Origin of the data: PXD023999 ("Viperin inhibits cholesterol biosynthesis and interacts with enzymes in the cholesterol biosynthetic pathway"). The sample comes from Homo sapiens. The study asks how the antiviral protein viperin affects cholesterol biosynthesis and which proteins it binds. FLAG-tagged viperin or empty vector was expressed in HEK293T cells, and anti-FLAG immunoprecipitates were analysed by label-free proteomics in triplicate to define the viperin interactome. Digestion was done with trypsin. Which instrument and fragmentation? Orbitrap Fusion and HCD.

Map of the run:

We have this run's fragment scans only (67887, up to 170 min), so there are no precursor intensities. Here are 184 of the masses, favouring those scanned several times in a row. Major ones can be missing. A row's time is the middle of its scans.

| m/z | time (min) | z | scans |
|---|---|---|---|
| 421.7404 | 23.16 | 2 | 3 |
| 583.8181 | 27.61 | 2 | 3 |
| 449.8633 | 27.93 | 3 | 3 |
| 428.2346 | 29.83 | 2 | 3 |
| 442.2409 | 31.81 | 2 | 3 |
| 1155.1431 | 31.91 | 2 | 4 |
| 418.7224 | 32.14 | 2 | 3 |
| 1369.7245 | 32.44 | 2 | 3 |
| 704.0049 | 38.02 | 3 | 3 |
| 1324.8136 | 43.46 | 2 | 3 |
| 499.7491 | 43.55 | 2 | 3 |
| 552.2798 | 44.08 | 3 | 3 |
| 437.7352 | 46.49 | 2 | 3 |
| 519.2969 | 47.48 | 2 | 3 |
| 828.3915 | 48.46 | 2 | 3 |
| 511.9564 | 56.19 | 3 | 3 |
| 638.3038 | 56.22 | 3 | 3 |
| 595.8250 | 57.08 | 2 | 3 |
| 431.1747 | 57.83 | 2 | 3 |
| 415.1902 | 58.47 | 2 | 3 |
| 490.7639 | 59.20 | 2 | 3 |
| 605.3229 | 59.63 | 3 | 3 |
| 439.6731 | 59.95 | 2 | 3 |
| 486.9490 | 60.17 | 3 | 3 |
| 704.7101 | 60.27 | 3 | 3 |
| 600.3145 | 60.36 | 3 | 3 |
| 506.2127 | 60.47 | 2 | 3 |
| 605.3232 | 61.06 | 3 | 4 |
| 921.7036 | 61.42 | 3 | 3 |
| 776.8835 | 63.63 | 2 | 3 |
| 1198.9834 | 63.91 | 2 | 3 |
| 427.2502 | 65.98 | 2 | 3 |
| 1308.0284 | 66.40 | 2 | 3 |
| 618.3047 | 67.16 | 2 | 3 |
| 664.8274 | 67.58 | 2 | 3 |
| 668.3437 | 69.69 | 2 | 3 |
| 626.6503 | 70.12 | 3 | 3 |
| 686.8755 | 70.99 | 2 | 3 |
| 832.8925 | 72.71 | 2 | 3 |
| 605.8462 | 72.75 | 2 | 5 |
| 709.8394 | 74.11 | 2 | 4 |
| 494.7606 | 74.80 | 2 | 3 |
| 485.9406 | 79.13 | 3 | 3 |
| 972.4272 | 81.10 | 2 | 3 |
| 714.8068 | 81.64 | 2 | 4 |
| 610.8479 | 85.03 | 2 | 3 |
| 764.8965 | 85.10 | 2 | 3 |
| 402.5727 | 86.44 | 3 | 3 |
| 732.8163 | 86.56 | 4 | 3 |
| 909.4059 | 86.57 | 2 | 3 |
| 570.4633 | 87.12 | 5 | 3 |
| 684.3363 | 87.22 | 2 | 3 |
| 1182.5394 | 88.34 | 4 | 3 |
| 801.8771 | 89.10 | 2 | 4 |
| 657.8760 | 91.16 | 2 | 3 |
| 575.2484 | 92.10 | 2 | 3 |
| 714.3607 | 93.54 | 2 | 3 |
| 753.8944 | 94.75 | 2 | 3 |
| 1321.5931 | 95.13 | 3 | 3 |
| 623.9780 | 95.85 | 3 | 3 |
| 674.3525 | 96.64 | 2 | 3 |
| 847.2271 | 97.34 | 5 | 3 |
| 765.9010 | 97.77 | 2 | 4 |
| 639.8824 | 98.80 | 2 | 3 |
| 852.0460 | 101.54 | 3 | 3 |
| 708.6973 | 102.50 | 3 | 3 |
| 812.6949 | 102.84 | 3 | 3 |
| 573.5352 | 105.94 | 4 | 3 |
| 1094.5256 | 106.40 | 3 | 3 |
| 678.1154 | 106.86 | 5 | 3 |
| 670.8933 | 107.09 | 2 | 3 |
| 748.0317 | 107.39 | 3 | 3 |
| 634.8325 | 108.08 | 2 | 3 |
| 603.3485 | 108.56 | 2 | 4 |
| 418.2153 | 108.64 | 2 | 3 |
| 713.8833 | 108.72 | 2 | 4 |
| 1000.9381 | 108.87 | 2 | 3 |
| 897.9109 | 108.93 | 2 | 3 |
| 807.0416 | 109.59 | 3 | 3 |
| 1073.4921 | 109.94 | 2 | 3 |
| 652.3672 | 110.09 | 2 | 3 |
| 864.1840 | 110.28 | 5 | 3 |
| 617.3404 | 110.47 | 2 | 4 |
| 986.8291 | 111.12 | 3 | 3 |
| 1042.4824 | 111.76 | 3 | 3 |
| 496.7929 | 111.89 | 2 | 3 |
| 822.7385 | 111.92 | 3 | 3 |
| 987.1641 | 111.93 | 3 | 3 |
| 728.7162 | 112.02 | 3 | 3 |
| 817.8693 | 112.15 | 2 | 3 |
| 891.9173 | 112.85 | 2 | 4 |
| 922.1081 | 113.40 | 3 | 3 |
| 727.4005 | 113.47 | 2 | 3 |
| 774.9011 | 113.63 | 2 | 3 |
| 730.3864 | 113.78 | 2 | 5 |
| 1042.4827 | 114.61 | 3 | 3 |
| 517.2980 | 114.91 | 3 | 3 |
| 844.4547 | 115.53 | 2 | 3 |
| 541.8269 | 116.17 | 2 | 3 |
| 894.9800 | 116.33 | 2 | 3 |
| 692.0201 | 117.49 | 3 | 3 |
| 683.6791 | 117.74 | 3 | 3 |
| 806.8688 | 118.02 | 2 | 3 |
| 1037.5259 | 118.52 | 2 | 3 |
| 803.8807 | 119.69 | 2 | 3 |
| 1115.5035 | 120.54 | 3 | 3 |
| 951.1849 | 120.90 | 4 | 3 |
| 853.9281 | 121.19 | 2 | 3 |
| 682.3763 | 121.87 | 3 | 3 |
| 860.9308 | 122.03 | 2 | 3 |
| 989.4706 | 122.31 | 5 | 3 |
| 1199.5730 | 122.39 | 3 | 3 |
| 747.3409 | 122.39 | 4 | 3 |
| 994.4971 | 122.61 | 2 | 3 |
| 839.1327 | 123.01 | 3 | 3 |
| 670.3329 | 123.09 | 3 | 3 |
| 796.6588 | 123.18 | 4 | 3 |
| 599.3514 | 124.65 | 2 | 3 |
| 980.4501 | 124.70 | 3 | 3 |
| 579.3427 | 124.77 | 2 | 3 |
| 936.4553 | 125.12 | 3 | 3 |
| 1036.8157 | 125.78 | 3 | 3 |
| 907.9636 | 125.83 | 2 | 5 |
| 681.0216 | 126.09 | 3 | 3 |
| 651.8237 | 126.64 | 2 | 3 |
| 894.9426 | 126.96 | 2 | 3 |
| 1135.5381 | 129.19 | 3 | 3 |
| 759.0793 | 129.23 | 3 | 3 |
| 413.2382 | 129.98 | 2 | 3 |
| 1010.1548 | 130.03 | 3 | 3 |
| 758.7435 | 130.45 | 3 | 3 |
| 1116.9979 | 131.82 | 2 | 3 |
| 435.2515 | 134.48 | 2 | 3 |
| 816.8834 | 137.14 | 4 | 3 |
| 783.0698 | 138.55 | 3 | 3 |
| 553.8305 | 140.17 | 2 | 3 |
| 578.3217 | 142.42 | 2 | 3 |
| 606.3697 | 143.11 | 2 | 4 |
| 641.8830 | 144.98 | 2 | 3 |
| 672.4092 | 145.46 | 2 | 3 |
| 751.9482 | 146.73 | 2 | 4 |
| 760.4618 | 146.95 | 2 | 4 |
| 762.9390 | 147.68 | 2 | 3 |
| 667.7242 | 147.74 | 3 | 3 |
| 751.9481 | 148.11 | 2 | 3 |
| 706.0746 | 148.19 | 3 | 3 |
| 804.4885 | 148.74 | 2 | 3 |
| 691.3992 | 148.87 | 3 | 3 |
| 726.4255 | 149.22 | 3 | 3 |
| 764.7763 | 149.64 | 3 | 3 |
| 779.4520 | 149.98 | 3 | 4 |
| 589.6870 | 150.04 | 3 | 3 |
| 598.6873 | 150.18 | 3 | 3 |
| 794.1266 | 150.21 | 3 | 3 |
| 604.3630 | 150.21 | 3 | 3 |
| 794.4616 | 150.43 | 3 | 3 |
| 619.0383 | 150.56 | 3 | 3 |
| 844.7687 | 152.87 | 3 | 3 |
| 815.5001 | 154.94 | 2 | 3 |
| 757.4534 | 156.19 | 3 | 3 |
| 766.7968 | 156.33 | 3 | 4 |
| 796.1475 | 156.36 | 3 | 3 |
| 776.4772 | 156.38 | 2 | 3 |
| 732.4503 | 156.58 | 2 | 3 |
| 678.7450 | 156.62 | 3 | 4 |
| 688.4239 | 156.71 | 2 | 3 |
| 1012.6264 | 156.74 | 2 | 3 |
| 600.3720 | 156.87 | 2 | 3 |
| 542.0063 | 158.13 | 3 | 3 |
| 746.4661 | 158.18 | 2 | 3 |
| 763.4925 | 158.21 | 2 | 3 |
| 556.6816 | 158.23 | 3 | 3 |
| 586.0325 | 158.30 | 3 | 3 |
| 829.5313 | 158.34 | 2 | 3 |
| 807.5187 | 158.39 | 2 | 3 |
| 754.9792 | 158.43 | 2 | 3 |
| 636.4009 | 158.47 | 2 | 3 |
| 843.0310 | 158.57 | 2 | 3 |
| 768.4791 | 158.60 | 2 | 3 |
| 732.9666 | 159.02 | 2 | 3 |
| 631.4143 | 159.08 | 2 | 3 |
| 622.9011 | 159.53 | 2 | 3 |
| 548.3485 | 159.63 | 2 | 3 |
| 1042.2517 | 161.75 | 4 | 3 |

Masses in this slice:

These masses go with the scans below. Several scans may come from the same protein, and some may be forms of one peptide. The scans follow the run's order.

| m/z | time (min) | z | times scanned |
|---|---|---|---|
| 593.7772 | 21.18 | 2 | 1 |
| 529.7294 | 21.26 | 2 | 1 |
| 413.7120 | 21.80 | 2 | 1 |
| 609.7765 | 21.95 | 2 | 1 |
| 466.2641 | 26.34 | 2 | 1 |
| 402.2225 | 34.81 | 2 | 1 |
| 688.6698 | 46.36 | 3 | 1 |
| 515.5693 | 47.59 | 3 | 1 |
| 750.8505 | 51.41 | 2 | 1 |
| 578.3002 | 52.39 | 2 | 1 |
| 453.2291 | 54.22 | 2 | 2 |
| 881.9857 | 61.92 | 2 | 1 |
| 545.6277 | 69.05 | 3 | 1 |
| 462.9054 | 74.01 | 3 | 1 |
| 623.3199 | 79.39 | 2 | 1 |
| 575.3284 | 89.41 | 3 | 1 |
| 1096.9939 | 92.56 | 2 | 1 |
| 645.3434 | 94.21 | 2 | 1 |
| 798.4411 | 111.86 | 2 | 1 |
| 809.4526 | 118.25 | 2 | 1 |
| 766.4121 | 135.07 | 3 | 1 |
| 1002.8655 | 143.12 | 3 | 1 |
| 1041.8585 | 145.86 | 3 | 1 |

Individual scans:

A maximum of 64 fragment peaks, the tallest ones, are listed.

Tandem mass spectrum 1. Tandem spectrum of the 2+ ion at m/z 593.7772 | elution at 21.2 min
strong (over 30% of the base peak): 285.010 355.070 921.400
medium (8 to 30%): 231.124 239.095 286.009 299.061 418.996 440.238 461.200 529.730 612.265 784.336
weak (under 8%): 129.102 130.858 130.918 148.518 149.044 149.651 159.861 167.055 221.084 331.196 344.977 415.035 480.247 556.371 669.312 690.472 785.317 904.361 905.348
Peak assignments: y3 +HQR at 440.238; y5 +ND at 669.312; y6 +D at 784.336; y7 +H at 921.400; y7(2+) at 461.200; y8(2+) +H at 529.730; y7-17 at 904.361
Best candidate: KHHDNDHQR
Conf.: 0.99
Source protein: Transducin-like enhancer protein 4 (TLE4, Q04727)

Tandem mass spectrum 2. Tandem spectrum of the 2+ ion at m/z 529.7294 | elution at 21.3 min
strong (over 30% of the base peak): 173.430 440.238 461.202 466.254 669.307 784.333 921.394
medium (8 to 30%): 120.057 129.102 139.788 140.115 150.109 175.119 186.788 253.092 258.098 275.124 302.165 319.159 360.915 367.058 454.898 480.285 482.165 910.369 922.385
Relative to scan 1, the neutral mass is about 128.10 Da lighter. The peaks in common include scan 1's y3, y5, y6, y7 and y7(2+).
Peak assignments: y1 +R at 175.119; y3 +HQ at 440.238; y5 +ND at 669.307; y6 +D at 784.333; y7 +H at 921.394; y7(2+) at 461.202; b2 +HH at 275.124; int. HD at 253.092; int. HDND at 482.165
Best candidate: HHDNDHQR
Conf.: 0.99
Source protein: Transducin-like enhancer protein 4 (TLE4, Q04727)

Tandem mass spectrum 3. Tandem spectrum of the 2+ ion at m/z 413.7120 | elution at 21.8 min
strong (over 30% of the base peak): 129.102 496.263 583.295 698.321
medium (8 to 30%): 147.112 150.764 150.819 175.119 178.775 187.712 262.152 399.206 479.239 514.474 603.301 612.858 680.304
Peak assignments: y1 +R at 175.119; y2 +S at 262.152; y3 +H at 399.206; y4 +P at 496.263; y5 +S at 583.295; y6 +D at 698.321; y4-17 at 479.239; y6-18 at 680.304
Best candidate: KDSPHSR
Conf.: 0.99
Source protein: Periphilin-1 (PPHLN1, Q8NEY8)

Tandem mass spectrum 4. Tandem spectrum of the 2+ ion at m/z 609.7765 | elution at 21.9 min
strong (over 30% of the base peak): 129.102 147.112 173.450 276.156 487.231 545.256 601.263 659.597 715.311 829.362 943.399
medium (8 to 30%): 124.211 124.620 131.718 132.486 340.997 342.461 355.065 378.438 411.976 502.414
Peak assignments: y1 +K at 147.112; y2 +E at 276.156; b4 at 487.231; b5 +N at 601.263; b6 +N at 715.311; b7 +N at 829.362; b8 +N at 943.399; y1-18 at 129.102
Best candidate: SRENNNNNEK
Conf.: 0.99
Source protein: Coilin (COIL, P38432)

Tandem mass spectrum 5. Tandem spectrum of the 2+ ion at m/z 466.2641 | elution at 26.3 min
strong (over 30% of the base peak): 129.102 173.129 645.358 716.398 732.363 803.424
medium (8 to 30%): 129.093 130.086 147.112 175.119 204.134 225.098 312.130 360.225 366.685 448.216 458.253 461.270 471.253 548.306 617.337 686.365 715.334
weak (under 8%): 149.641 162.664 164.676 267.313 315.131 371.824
Peak assignments: y1 +K at 147.112; y4 +GGV at 360.225; y5 +T at 461.270; y6 +S at 548.306; y7 +P at 645.358; y8 +A at 716.398; y9 +S at 803.424; b5 at 471.253; y1-18 at 129.102; y1-17 at 130.086
Best candidate: KSAPSTGGVK
Conf.: 0.99
Source protein: Histone H3.3 (H3-3A, P84243)

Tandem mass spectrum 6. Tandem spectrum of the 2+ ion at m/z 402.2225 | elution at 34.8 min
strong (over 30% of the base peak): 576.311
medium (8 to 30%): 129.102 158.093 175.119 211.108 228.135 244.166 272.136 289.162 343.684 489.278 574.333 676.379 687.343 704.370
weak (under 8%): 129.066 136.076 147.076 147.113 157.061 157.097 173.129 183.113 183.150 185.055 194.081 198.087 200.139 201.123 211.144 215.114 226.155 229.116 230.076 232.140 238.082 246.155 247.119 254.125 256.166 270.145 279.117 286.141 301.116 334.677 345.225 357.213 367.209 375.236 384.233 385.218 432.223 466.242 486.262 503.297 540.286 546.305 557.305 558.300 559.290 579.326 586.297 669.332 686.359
Peak assignments: y1 +R at 175.119; y2 +G at 232.140; y3 +G at 289.162; y5 +SL at 489.278; y6 +S at 576.311; y7 +Q at 704.370; b2 +VQ at 228.135; y1-17 at 158.093; y2-17 at 215.114; y3-17 at 272.136; y4-18 at 384.233; y4-17 at 385.218; y6-18 at 558.300; y7-18 at 686.359; y7-17 at 687.343; y7-18(2+) at 343.684; b2-17 at 211.108; a2 at 200.139; int. SL-28 at 173.129; int. SL-18 at 183.113; int. SL at 201.123
Best candidate: VQSSLGGR
Conf.: 0.99
Source protein: Long-chain-fatty-acid--CoA ligase 1 (ACSL1, P33121)

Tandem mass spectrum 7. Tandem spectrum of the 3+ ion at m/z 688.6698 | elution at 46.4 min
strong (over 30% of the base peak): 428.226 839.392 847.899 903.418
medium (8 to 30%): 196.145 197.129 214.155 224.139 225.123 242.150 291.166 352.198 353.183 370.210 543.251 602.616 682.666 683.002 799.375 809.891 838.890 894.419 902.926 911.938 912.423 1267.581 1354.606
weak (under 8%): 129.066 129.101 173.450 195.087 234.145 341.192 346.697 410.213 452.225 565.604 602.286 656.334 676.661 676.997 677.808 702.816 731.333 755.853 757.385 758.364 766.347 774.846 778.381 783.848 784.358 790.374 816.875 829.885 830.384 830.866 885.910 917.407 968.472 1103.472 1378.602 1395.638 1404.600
Peak assignments: y2 +SK at 234.145; y3 +G at 291.166; y4 +H at 428.226; y5 +D at 543.251; y6 +L at 656.334; y7 +T at 757.385; y8 +C(+57.02) at 917.407; y10 +GE at 1103.472; y13 +PGP at 1354.606; y13(2+) at 677.808; y14(2+) +R at 755.853; y15(2+) +S at 799.375; y16(2+) +P at 847.899; y16(3+) at 565.604; y17(2+) +Q at 911.938; y18(2+) +L at 968.472; b2 +QL at 242.150; b3 +Q at 370.210; y1-18 at 129.101; y4-18 at 410.213; y15-18(2+) at 790.374; y16-18(2+) at 838.890; y16-17(2+) at 839.392; y17-18(2+) at 902.926; y17-17(2+) at 903.418; b2-18 at 224.139; b2-17 at 225.123; b3-18 at 352.198; b3-17 at 353.183; b6-18(2+) at 346.697; b15-18(2+) at 809.891; a2 at 214.155; precursor-18(3+) at 682.666; precursor-17(3+) at 683.002; int. HG at 195.087; int. PSR at 341.192
Best candidate: QLQPSRPGPGEC(+57.02)TLDHGSK
Conf.: 0.99
Source protein: Tonsoku-like protein (TONSL, Q96HA7)

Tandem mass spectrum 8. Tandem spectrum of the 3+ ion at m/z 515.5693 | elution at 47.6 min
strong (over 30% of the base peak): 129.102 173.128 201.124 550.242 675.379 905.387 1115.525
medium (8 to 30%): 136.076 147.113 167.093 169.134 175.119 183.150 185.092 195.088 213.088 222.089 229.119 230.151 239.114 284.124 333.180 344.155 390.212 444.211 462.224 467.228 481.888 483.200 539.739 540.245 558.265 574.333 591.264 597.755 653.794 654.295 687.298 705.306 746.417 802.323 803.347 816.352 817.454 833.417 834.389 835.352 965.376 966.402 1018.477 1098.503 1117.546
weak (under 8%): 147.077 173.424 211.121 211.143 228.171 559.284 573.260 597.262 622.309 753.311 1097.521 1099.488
Peak assignments: y1 +R at 175.119; y3 +QS at 390.212; y4 +C(+57.02) at 550.242; y5 +H at 687.298; y5(2+) at 344.155; y6 +D at 802.323; y7 +Y at 965.376; y7(2+) at 483.200; y8(2+) +I at 539.739; y9(2+) +D at 597.262; y10(2+) +L at 653.794; y11(3+) +H at 481.888; b2 +TH at 239.114; b4 +LD at 467.228; a2 at 211.121; imm Y at 136.076; y8(2+) isotope at 540.245; y10(2+) isotope at 654.295
Best candidate: THLDIYDHC(+57.02)QSR
Conf.: 0.99
Source protein: Tonsoku-like protein (TONSL, Q96HA7)

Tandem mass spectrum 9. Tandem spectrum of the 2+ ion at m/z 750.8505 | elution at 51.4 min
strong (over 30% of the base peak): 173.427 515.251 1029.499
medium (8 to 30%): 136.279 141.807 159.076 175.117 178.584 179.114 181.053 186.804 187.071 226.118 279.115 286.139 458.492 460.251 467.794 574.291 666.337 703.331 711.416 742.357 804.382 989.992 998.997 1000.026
Peak assignments: y1 +R at 175.117; y4 +PST at 460.251; y5 +N at 574.291; y6 +E at 703.331; y7 +T at 804.382; y9 +PQ at 1029.499; y9(2+) at 515.251; b2 +GE at 187.071; a2 at 159.076; int. PQ at 226.118; int. IGD at 286.139
Best candidate: GEIGDPQTENPSTR
Conf.: 0.99
Source protein: Rho GTPase-activating protein 21 (ARHGAP21, Q5T5U3)

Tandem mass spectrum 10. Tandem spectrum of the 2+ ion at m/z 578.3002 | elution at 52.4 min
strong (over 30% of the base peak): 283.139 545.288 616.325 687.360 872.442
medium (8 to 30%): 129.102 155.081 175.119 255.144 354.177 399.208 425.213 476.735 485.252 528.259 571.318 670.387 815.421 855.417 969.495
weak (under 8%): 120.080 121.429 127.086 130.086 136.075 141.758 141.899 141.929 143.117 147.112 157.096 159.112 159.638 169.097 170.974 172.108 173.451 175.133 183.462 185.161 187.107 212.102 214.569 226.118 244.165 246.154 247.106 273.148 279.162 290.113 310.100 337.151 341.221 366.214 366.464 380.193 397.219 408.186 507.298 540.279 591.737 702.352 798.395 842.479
Peak assignments: y1 +R at 175.119; y2 +A at 246.154; y5 +PAM at 545.288; y6 +A at 616.325; y7 +A at 687.360; y8 +Q at 815.421; y9 +G at 872.442; y10 +P at 969.495; y10(2+) at 485.252; b2 +VS at 187.107; b6 at 540.279; y5-17 at 528.259; y8-17 at 798.395; y9-17 at 855.417; y10-17(2+) at 476.735; b2-18 at 169.097; a2 at 159.112; int. PG-28 at 127.086; int. PG at 155.081; int. PGQ at 283.139; int. PGQA at 354.177; int. PGQAA at 425.213
Best candidate: VSPGQAAPAMAR
Conf.: 0.99
Source protein: Tonsoku-like protein (TONSL, Q96HA7)

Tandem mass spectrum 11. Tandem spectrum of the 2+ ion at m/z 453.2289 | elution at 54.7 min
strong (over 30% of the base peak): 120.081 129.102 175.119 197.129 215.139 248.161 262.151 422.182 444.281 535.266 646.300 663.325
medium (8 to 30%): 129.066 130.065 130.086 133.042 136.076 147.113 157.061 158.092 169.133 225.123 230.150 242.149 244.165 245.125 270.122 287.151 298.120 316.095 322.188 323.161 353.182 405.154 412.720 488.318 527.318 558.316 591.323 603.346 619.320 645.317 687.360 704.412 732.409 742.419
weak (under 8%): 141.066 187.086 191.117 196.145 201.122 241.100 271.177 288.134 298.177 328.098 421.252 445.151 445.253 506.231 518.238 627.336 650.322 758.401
Peak assignments: y1 +R at 175.119; y2 +S at 262.151; y3 +C(+57.02) at 422.182; y4 +L at 535.266; y5 +Q at 663.325; y1-17 at 158.092; y2-17 at 245.125; y3-17 at 405.154; y4-17 at 518.238; y5-18 at 645.317; y5-17 at 646.300; y5-18(2+) at 323.161; y6-18 at 758.401; b2-18 at 225.123; b3-18 at 353.182; a2 at 215.139; int. LQ at 242.149; imm C(cam) at 133.042
Best candidate: ELQLC(+57.02)SR
Conf.: 0.98
Source protein: Tonsoku-like protein (TONSL, Q96HA7)
Probable second peptide in the scan: FRDSILR [z=2] - y4 at 488.318; y5 at 603.346; b5 at 619.320; b6 at 732.409

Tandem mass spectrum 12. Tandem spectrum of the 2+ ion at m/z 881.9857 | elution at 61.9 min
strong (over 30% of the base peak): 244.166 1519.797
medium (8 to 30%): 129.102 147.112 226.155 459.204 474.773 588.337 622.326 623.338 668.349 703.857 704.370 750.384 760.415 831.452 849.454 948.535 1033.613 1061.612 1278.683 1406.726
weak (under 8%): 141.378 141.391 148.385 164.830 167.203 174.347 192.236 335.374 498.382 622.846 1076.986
Peak assignments: y1 +K at 147.112; y2 +P at 244.166; y11 at 1278.683; b5 at 622.326; b6 +Q at 750.384; b7 +V at 849.454; b8 +V at 948.535; b8(2+) at 474.773; b9 +I at 1061.612; b10(2+) +N at 588.337; b11(2+) +C(+57.02) at 668.349; b12 +A at 1406.726; b12(2+) at 703.857; b13 +I at 1519.797; b13(2+) at 760.415; y1-18 at 129.102; y2-18 at 226.155; b7-18 at 831.452; a9 at 1033.613; int. INC(+57.02)A at 459.204
Best candidate: KIQDHQVVINC(+57.02)AIPK
Conf.: 0.99
Source protein: Protein enabled homolog (ENAH, Q8N8S7)

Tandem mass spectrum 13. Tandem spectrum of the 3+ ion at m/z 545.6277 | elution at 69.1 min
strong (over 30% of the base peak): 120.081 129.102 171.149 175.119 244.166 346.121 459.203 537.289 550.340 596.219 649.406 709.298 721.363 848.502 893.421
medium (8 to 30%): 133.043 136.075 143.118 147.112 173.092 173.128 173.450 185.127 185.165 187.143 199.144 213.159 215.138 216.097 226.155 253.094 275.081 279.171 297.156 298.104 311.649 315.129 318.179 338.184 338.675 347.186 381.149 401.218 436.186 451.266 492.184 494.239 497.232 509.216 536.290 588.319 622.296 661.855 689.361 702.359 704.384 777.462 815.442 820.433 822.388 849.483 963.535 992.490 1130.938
Relative to scan 12, the neutral mass is about 128.10 Da lighter. Recurring here: scan 12's y1 and y2. Shifted by that mass: scan 12's b5 to 494.239 (b4 here), b6 to 622.296 (b5 here), b7 to 721.363 (b6 here), b8 to 820.433 (b7 here).
Peak assignments: y1 +K at 147.112; y2 +P at 244.166; y5 +C(+57.02)AI at 588.319; y6 +N at 702.359; y7 +I at 815.442; b4 at 494.239; b5 +Q at 622.296; b5(2+) at 311.649; b6 +V at 721.363; b7 +V at 820.433; y1-18 at 129.102; y2-18 at 226.155; int. NC(+57.02)A at 346.121; int. INC(+57.02)A at 459.203; imm C(cam) at 133.043
Best candidate: IQDHQVVINC(+57.02)AIPK
Conf.: 0.99
Source protein: Protein enabled homolog (ENAH, Q8N8S7)

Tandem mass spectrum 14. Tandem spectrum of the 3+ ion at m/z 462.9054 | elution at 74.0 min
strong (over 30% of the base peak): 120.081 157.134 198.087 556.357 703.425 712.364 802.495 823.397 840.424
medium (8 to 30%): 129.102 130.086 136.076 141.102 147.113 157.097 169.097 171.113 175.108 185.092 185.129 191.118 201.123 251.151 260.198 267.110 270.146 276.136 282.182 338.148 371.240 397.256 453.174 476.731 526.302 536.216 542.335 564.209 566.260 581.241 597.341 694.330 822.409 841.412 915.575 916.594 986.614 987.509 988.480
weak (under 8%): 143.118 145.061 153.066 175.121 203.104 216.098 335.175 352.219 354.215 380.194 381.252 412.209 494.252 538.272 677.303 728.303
Peak assignments: y1 +K at 147.113; y2 +L at 260.198; y3 +H at 397.256; y4 +E at 526.302; y5 +A at 597.341; y6 +D at 712.364; y7 +Q at 840.424; y8 +F at 987.509; y8(2+) at 494.252; b2 +AL at 185.129; y1-18 at 129.102; y1-17 at 130.086; y7-18 at 822.409; y7-17 at 823.397; y7-17(2+) at 412.209; a2 at 157.134; int. LG-28 at 143.118; int. GS at 145.061; int. LG at 171.113; int. GSA-18 at 198.087; int. GSA at 216.098; int. HL at 251.151; int. EH at 267.110; int. FQ at 276.136; int. AEH at 338.148; int. EHL at 380.194; int. DAEH at 453.174; imm F at 120.081
Best candidate: ALGSAFQDAEHLK
Conf.: 0.99
Source protein: Tonsoku-like protein (TONSL, Q96HA7)

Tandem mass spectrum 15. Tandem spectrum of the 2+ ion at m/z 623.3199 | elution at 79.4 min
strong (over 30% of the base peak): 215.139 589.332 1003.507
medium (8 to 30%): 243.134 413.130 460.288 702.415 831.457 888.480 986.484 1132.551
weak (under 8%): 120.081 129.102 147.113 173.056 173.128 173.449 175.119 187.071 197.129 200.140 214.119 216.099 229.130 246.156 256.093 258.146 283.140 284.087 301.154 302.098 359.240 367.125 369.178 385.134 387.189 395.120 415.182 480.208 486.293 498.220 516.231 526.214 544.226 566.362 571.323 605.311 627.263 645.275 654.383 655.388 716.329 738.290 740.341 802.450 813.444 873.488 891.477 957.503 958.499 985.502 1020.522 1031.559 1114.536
Peak assignments: y1 +R at 175.119; y2 +A at 246.156; y3 +I at 359.240; y4 +T at 460.288; y5 +E at 589.332; y6 +I at 702.415; y7 +E at 831.457; y8 +G at 888.480; y9 +N(+0.98) at 1003.507; y10 +E at 1132.551; b2 +LE at 243.134; b4 +N(+0.98)G at 415.182; b5 +E at 544.226; y2-17 at 229.130; y5-18 at 571.323; y7-18 at 813.444; y9-18 at 985.502; y9-17 at 986.484; y10-18 at 1114.536; b5-18 at 526.214; a2 at 215.139; a4 at 387.189; a5 at 516.231; int. N(+0.98)G at 173.056; int. GE at 187.071; int. EN(+0.98)G-18 at 284.087; int. EN(+0.98)G at 302.098
Best candidate: LEN(+0.98)GEIETIAR
Conf.: 0.99
Source protein: Adipocyte plasma membrane-associated protein (APMAP, Q9HDC9)

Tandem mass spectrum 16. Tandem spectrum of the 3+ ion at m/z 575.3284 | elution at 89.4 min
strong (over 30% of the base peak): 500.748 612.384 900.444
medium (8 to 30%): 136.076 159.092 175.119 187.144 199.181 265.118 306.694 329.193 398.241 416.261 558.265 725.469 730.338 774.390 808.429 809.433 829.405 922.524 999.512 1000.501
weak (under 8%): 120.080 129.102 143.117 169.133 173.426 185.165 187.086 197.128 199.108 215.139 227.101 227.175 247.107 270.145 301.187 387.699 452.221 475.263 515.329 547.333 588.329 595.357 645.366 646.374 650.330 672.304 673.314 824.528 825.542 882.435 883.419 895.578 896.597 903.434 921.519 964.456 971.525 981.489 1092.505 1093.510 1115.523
Peak assignments: y1 +R at 175.119; y3 +LQ at 416.261; y4 +V at 515.329; y5 +P at 612.384; y5(2+) at 306.694; y6 +I at 725.469; y7 +V at 824.528; y8 +A at 895.578; b6 at 673.314; b7 +G at 730.338; b8 +V at 829.405; b9 +A at 900.444; b10 +V at 999.512; y5-17 at 595.357; b9-18 at 882.435; b9-17 at 883.419; b10-18 at 981.489; int. PV-28 at 169.133; int. PV at 197.128
Best candidate: KEQTADGVAVIPVLQR
Conf.: 0.99
Source protein: ADP-sugar pyrophosphatase (NUDT5, Q9UKK9)
Probable second peptide in the scan: EYWMDPEGEMKPGR [z=3] - y3 at 329.193; y5 at 588.329; y7 at 774.390; y8 at 903.434; y10 at 1115.523

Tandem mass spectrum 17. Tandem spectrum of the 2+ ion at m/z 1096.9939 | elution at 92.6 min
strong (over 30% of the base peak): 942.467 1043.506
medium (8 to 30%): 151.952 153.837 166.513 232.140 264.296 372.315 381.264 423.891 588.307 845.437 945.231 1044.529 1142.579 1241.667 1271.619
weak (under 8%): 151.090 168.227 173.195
Peak assignments: y2 +GR at 232.140; y5 +IQD at 588.307; y9 at 942.467; y10 +T at 1043.506; y11 +V at 1142.579; y12 +E at 1271.619
Best candidate: ITAEDC(+57.02)TMEVTPGAEIQDGR
Conf.: 0.90
Source protein: Pre-mRNA 3'-end-processing factor FIP1 (FIP1L1, Q6UN15)

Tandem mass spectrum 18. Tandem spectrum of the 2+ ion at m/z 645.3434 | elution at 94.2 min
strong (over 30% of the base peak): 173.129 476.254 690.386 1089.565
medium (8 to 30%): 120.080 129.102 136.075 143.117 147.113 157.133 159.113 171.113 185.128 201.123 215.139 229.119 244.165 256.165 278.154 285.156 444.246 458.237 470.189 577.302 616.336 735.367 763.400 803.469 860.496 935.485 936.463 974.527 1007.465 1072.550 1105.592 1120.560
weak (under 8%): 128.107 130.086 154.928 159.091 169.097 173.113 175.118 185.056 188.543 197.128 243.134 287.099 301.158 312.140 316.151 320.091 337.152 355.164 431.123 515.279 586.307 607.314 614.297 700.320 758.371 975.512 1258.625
Peak assignments: y1 +K at 147.113; y2 +M at 278.154; y4 +PT at 476.254; y5 +T at 577.302; y6 +L at 690.386; y7 +L at 803.469; y8 +G at 860.496; y9 +N at 974.527; y10 +D at 1089.565; b2 +SI at 201.123; b3 +D at 316.151; y1-18 at 129.102; y1-17 at 130.086; b5-17 at 470.189; a2 at 173.129; int. GL-28 at 143.117; int. GL at 171.113; int. LT-18 at 197.128; int. LT at 215.139; int. ID at 229.119; int. NGL at 285.156; int. DNG at 287.099
Best candidate: SIDNGLLTPTMK
Conf.: 0.99
Source protein: Long-chain-fatty-acid--CoA ligase 1 (ACSL1, P33121)

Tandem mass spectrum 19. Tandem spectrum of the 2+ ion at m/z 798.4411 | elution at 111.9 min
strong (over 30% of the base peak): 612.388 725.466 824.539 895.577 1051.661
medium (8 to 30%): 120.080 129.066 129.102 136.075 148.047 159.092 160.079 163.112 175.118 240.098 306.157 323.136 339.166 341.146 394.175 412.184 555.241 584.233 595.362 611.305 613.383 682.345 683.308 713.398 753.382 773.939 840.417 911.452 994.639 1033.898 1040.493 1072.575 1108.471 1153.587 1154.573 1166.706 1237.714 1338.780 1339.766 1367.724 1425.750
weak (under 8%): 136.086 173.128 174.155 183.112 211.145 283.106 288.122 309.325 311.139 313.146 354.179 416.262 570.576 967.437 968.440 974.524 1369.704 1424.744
Against scan 16, this peptide measures about 128.10 Da lighter. The peaks in common include scan 16's y1, y3, y5, y6, y7 and y8.
Peak assignments: y1 +R at 175.118; y3 +LQ at 416.262; y5 +PV at 612.388; y6 +I at 725.466; y7 +V at 824.539; y8 +A at 895.577; y9 +V at 994.639; y10 +G at 1051.661; y11 +D at 1166.706; y12 +A at 1237.714; y13 +T at 1338.780; y5-17 at 595.362; b2-18 at 240.098; b3-18 at 341.146; b4-18 at 412.184; b6-18 at 584.233; b7-18 at 683.308; int. IP at 211.145
Best candidate: EQTADGVAVIPVLQR
Conf.: 0.99
Source protein: ADP-sugar pyrophosphatase (NUDT5, Q9UKK9)

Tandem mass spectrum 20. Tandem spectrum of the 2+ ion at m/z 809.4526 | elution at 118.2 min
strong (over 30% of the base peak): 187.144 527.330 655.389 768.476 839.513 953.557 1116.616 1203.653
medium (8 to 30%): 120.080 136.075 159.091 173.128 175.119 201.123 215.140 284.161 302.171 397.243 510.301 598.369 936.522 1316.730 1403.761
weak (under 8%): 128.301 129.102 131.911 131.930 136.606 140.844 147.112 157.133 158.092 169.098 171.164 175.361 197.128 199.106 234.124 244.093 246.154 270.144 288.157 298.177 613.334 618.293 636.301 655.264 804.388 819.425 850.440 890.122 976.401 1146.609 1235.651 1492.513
Peak assignments: y1 +R at 175.119; y2 +A at 246.154; y5 +PAL at 527.330; y6 +A at 598.369; y7 +G at 655.389; y8 +L at 768.476; y9 +A at 839.513; y10 +N at 953.557; y11 +Y at 1116.616; y12 +S at 1203.653; y13 +L at 1316.730; y14 +S at 1403.761; b2 +TL at 215.140; b3 +S at 302.171; b8 at 850.440; y1-17 at 158.092; y5-17 at 510.301; y10-17 at 936.522; b2-18 at 197.128; b3-18 at 284.161; b4-18 at 397.243; a2 at 187.144; int. AP at 169.098; int. LS-28 at 173.128; int. LS at 201.123; int. SLS-18 at 270.144; int. SLS at 288.157; imm Y at 136.075
Best candidate: TLSLSYNALGAPALAR
Conf.: 0.99
Source protein: Tonsoku-like protein (TONSL, Q96HA7)

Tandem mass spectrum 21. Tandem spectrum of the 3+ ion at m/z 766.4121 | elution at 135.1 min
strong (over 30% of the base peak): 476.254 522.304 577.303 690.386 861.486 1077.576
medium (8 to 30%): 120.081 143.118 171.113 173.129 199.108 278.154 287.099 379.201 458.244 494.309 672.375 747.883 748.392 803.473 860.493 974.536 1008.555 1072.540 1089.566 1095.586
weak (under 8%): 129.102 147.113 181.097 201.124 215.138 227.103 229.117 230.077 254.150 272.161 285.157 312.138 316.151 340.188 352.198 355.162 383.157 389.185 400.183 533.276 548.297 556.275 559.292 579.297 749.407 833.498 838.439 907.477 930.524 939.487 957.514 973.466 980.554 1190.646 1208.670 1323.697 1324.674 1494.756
Compared with scan 18, this peptide measures about 1007.54 Da heavier. Shared peaks include scan 18's y2, y4, y5, y6, y7, y8, y9 and y10. Shifted by that mass: scan 18's b2 to 1208.670 (b11 here), b3 to 1323.697 (b12 here).
Peak assignments: y1 +K at 147.113; y2 +M at 278.154; y3 +T at 379.201; y4 +P at 476.254; y5 +T at 577.303; y6 +L at 690.386; y7 +L at 803.473; y8 +G at 860.493; y9 +N at 974.536; y10 +D at 1089.566; b2 +GI at 171.113; b3 +T at 272.161; b5 +LH at 522.304; b7 +PE at 748.392; b8 +L at 861.486; b9 +F at 1008.555; b10 +S at 1095.586; b10(2+) at 548.297; b11 +I at 1208.670; b12 +D at 1323.697; b14 +NG at 1494.756; b14(2+) at 747.883; y1-18 at 129.102; y3-18(2+) at 181.097; y4-18 at 458.244; y5-18 at 559.292; y6-18 at 672.375; y9-17 at 957.514; y10-17 at 1072.540; b3-18 at 254.150; b10-18 at 1077.576; b11-18 at 1190.646; a2 at 143.118; a5 at 494.309; a9 at 980.554; int. SI-28 at 173.129; int. TP at 199.108; int. SI at 201.124; int. IT at 215.138; int. PE at 227.103; int. ID at 229.117; int. DN at 230.077; int. NGL at 285.157; int. DNG at 287.099; int. SID at 316.151; int. PEL at 340.188; int. TLH at 352.198; int. IDNG at 400.183; imm F at 120.081
Best candidate: GITLHPELFSIDNGLLTPTMK
Conf.: 0.99
Source protein: Long-chain-fatty-acid--CoA ligase 1 (ACSL1, P33121)

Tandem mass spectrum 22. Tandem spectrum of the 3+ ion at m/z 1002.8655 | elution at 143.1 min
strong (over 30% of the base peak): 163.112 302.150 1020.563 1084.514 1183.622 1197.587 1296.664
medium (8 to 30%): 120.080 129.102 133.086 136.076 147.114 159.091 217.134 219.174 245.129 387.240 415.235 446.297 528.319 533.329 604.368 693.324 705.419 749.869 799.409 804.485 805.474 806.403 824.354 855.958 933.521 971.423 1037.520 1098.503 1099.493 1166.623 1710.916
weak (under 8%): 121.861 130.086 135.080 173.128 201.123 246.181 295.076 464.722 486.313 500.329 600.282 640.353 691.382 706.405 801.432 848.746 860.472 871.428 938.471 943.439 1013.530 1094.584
Peak assignments: y1 +K at 147.114; y2 +V at 246.181; y4 +SL at 446.297; y5 +S at 533.329; y6 +A at 604.368; y7 +T at 705.419; y8 +V at 804.485; y9 +E at 933.521; y10 +S at 1020.563; y11 +Y at 1183.622; b7 at 824.354; b8 +F at 971.423; b9 +L at 1084.514; b10 +I at 1197.587; b11 +V at 1296.664; b14(2+) +PFG at 799.409; b15 +L at 1710.916; b15(2+) at 855.958; b18(2+) +LYS at 1037.520; y1-18 at 129.102; y1-17 at 130.086; y12-17(2+) at 640.353; int. VT-28 at 173.128; int. VT at 201.123; int. PF-28 at 217.134; int. PF at 245.129; int. PFG at 302.150; int. PFGL at 415.235; int. PFGLL at 528.319; int. PFGLLY at 691.382; imm F at 120.080; imm Y at 136.076
Best candidate: VNSEQEHFLIVPFGLLYSEVTASSLVK
Conf.: 0.99
Source protein: Alpha-adducin (ADD1, P35611)

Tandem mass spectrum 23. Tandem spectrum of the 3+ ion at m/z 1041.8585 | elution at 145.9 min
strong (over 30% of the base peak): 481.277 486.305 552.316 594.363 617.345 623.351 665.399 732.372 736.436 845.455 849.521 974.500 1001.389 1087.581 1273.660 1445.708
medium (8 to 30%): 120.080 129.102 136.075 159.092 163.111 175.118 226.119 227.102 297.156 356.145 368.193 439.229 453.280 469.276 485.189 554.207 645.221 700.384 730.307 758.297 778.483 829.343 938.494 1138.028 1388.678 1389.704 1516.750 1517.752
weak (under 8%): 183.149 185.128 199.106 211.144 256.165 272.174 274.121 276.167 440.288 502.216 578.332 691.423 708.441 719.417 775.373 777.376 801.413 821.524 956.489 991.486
Peak assignments: y1 +R at 175.118; y2 +T at 276.167; y4 +PL at 486.305; y5 +M at 617.345; y6 +D at 732.372; y7 +L at 845.455; y8 +E at 974.500; y9 +L at 1087.581; y10 +W at 1273.660; y11 +D at 1388.678; y12 +G at 1445.708; y13 +A at 1516.750; b2 +AL at 185.128; b3 +A at 256.165; b5 +PQ at 481.277; b6 +A at 552.316; b7 +A at 623.351; b8 +L at 736.436; b9 +I at 849.521; y4-17 at 469.276; y8-18 at 956.489; y27-17(2+) at 1517.752; b8-17 at 719.417; a5 at 453.280; a8 at 708.441; a9 at 821.524; int. IP-28 at 183.149; int. PE-28 at 199.106; int. IP at 211.144; int. PQ at 226.119; int. PE at 227.102; int. C(+57.02)L at 274.121; int. APQ at 297.156; int. PEE at 356.145; int. APQA at 368.193; int. PEEE at 485.189; int. PQAALI at 594.363; int. PEEEC(+57.02) at 645.221; imm W at 159.092
Best candidate: ALAPQAALIPEEEC(+57.02)LAGDWLELDMPLTR with an M+1 precursor
Conf.: 0.99
Source protein: Tonsoku-like protein (TONSL, Q96HA7)

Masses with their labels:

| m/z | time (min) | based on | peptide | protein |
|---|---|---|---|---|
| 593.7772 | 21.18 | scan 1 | KHHDNDHQR | TLE4 |
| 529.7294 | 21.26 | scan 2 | HHDNDHQR | TLE4 |
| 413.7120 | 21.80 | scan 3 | KDSPHSR | PPHLN1 |
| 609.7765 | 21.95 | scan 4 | SRENNNNNEK | COIL |
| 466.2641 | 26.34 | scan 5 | KSAPSTGGVK | H3-3A |
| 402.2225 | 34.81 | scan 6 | VQSSLGGR | ACSL1 |
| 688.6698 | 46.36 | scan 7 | QLQPSRPGPGEC(+57.02)TLDHGSK | TONSL |
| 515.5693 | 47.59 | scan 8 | THLDIYDHC(+57.02)QSR | TONSL |
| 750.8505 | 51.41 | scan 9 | GEIGDPQTENPSTR | ARHGAP21 |
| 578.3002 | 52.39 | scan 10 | VSPGQAAPAMAR | TONSL |
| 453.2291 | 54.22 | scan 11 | ELQLC(+57.02)SR | TONSL |
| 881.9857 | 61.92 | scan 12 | KIQDHQVVINC(+57.02)AIPK | ENAH |
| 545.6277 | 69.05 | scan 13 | IQDHQVVINC(+57.02)AIPK | ENAH |
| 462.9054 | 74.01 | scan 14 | ALGSAFQDAEHLK | TONSL |
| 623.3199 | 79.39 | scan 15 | LEN(+0.98)GEIETIAR | APMAP |
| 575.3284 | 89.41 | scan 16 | KEQTADGVAVIPVLQR | NUDT5 |
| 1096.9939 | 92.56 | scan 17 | ITAEDC(+57.02)TMEVTPGAEIQDGR | FIP1L1 |
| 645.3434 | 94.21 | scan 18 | SIDNGLLTPTMK | ACSL1 |
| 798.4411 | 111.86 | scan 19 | EQTADGVAVIPVLQR | NUDT5 |
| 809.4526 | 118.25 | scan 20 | TLSLSYNALGAPALAR | TONSL |
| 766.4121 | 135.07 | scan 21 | GITLHPELFSIDNGLLTPTMK | ACSL1 |
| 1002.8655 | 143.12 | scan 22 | VNSEQEHFLIVPFGLLYSEVTASSLVK | ADD1 |
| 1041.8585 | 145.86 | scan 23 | ALAPQAALIPEEEC(+57.02)LAGDWLELDMPLTR with an M+1 precursor | TONSL |

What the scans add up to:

- Scans 1 and 2: 2 peptides of Transducin-like enhancer protein 4 (TLE4, Q04727). These scans cover residues 189-197 of its 773 residues.
- Scans 6, 18 and 21: 3 peptides of Long-chain-fatty-acid--CoA ligase 1 (ACSL1, P33121). These scans cover residues 420-427 and 655-675 of its 698 residues.
- Scans 7, 8, 10, 11, 14, 20 and 23: 7 peptides of Tonsoku-like protein (TONSL, Q96HA7). These scans cover residues 116-127, 718-729, 817-844, 1180-1208, 1336-1342 and 1354-1372 of its 1378 residues.
- Scans 12 and 13: 2 peptides of Protein enabled homolog (ENAH, Q8N8S7). These scans cover residues 52-66 of its 591 residues.
- Scans 16 and 19: 2 peptides of ADP-sugar pyrophosphatase (NUDT5, Q9UKK9). These scans cover residues 55-70 of its 219 residues.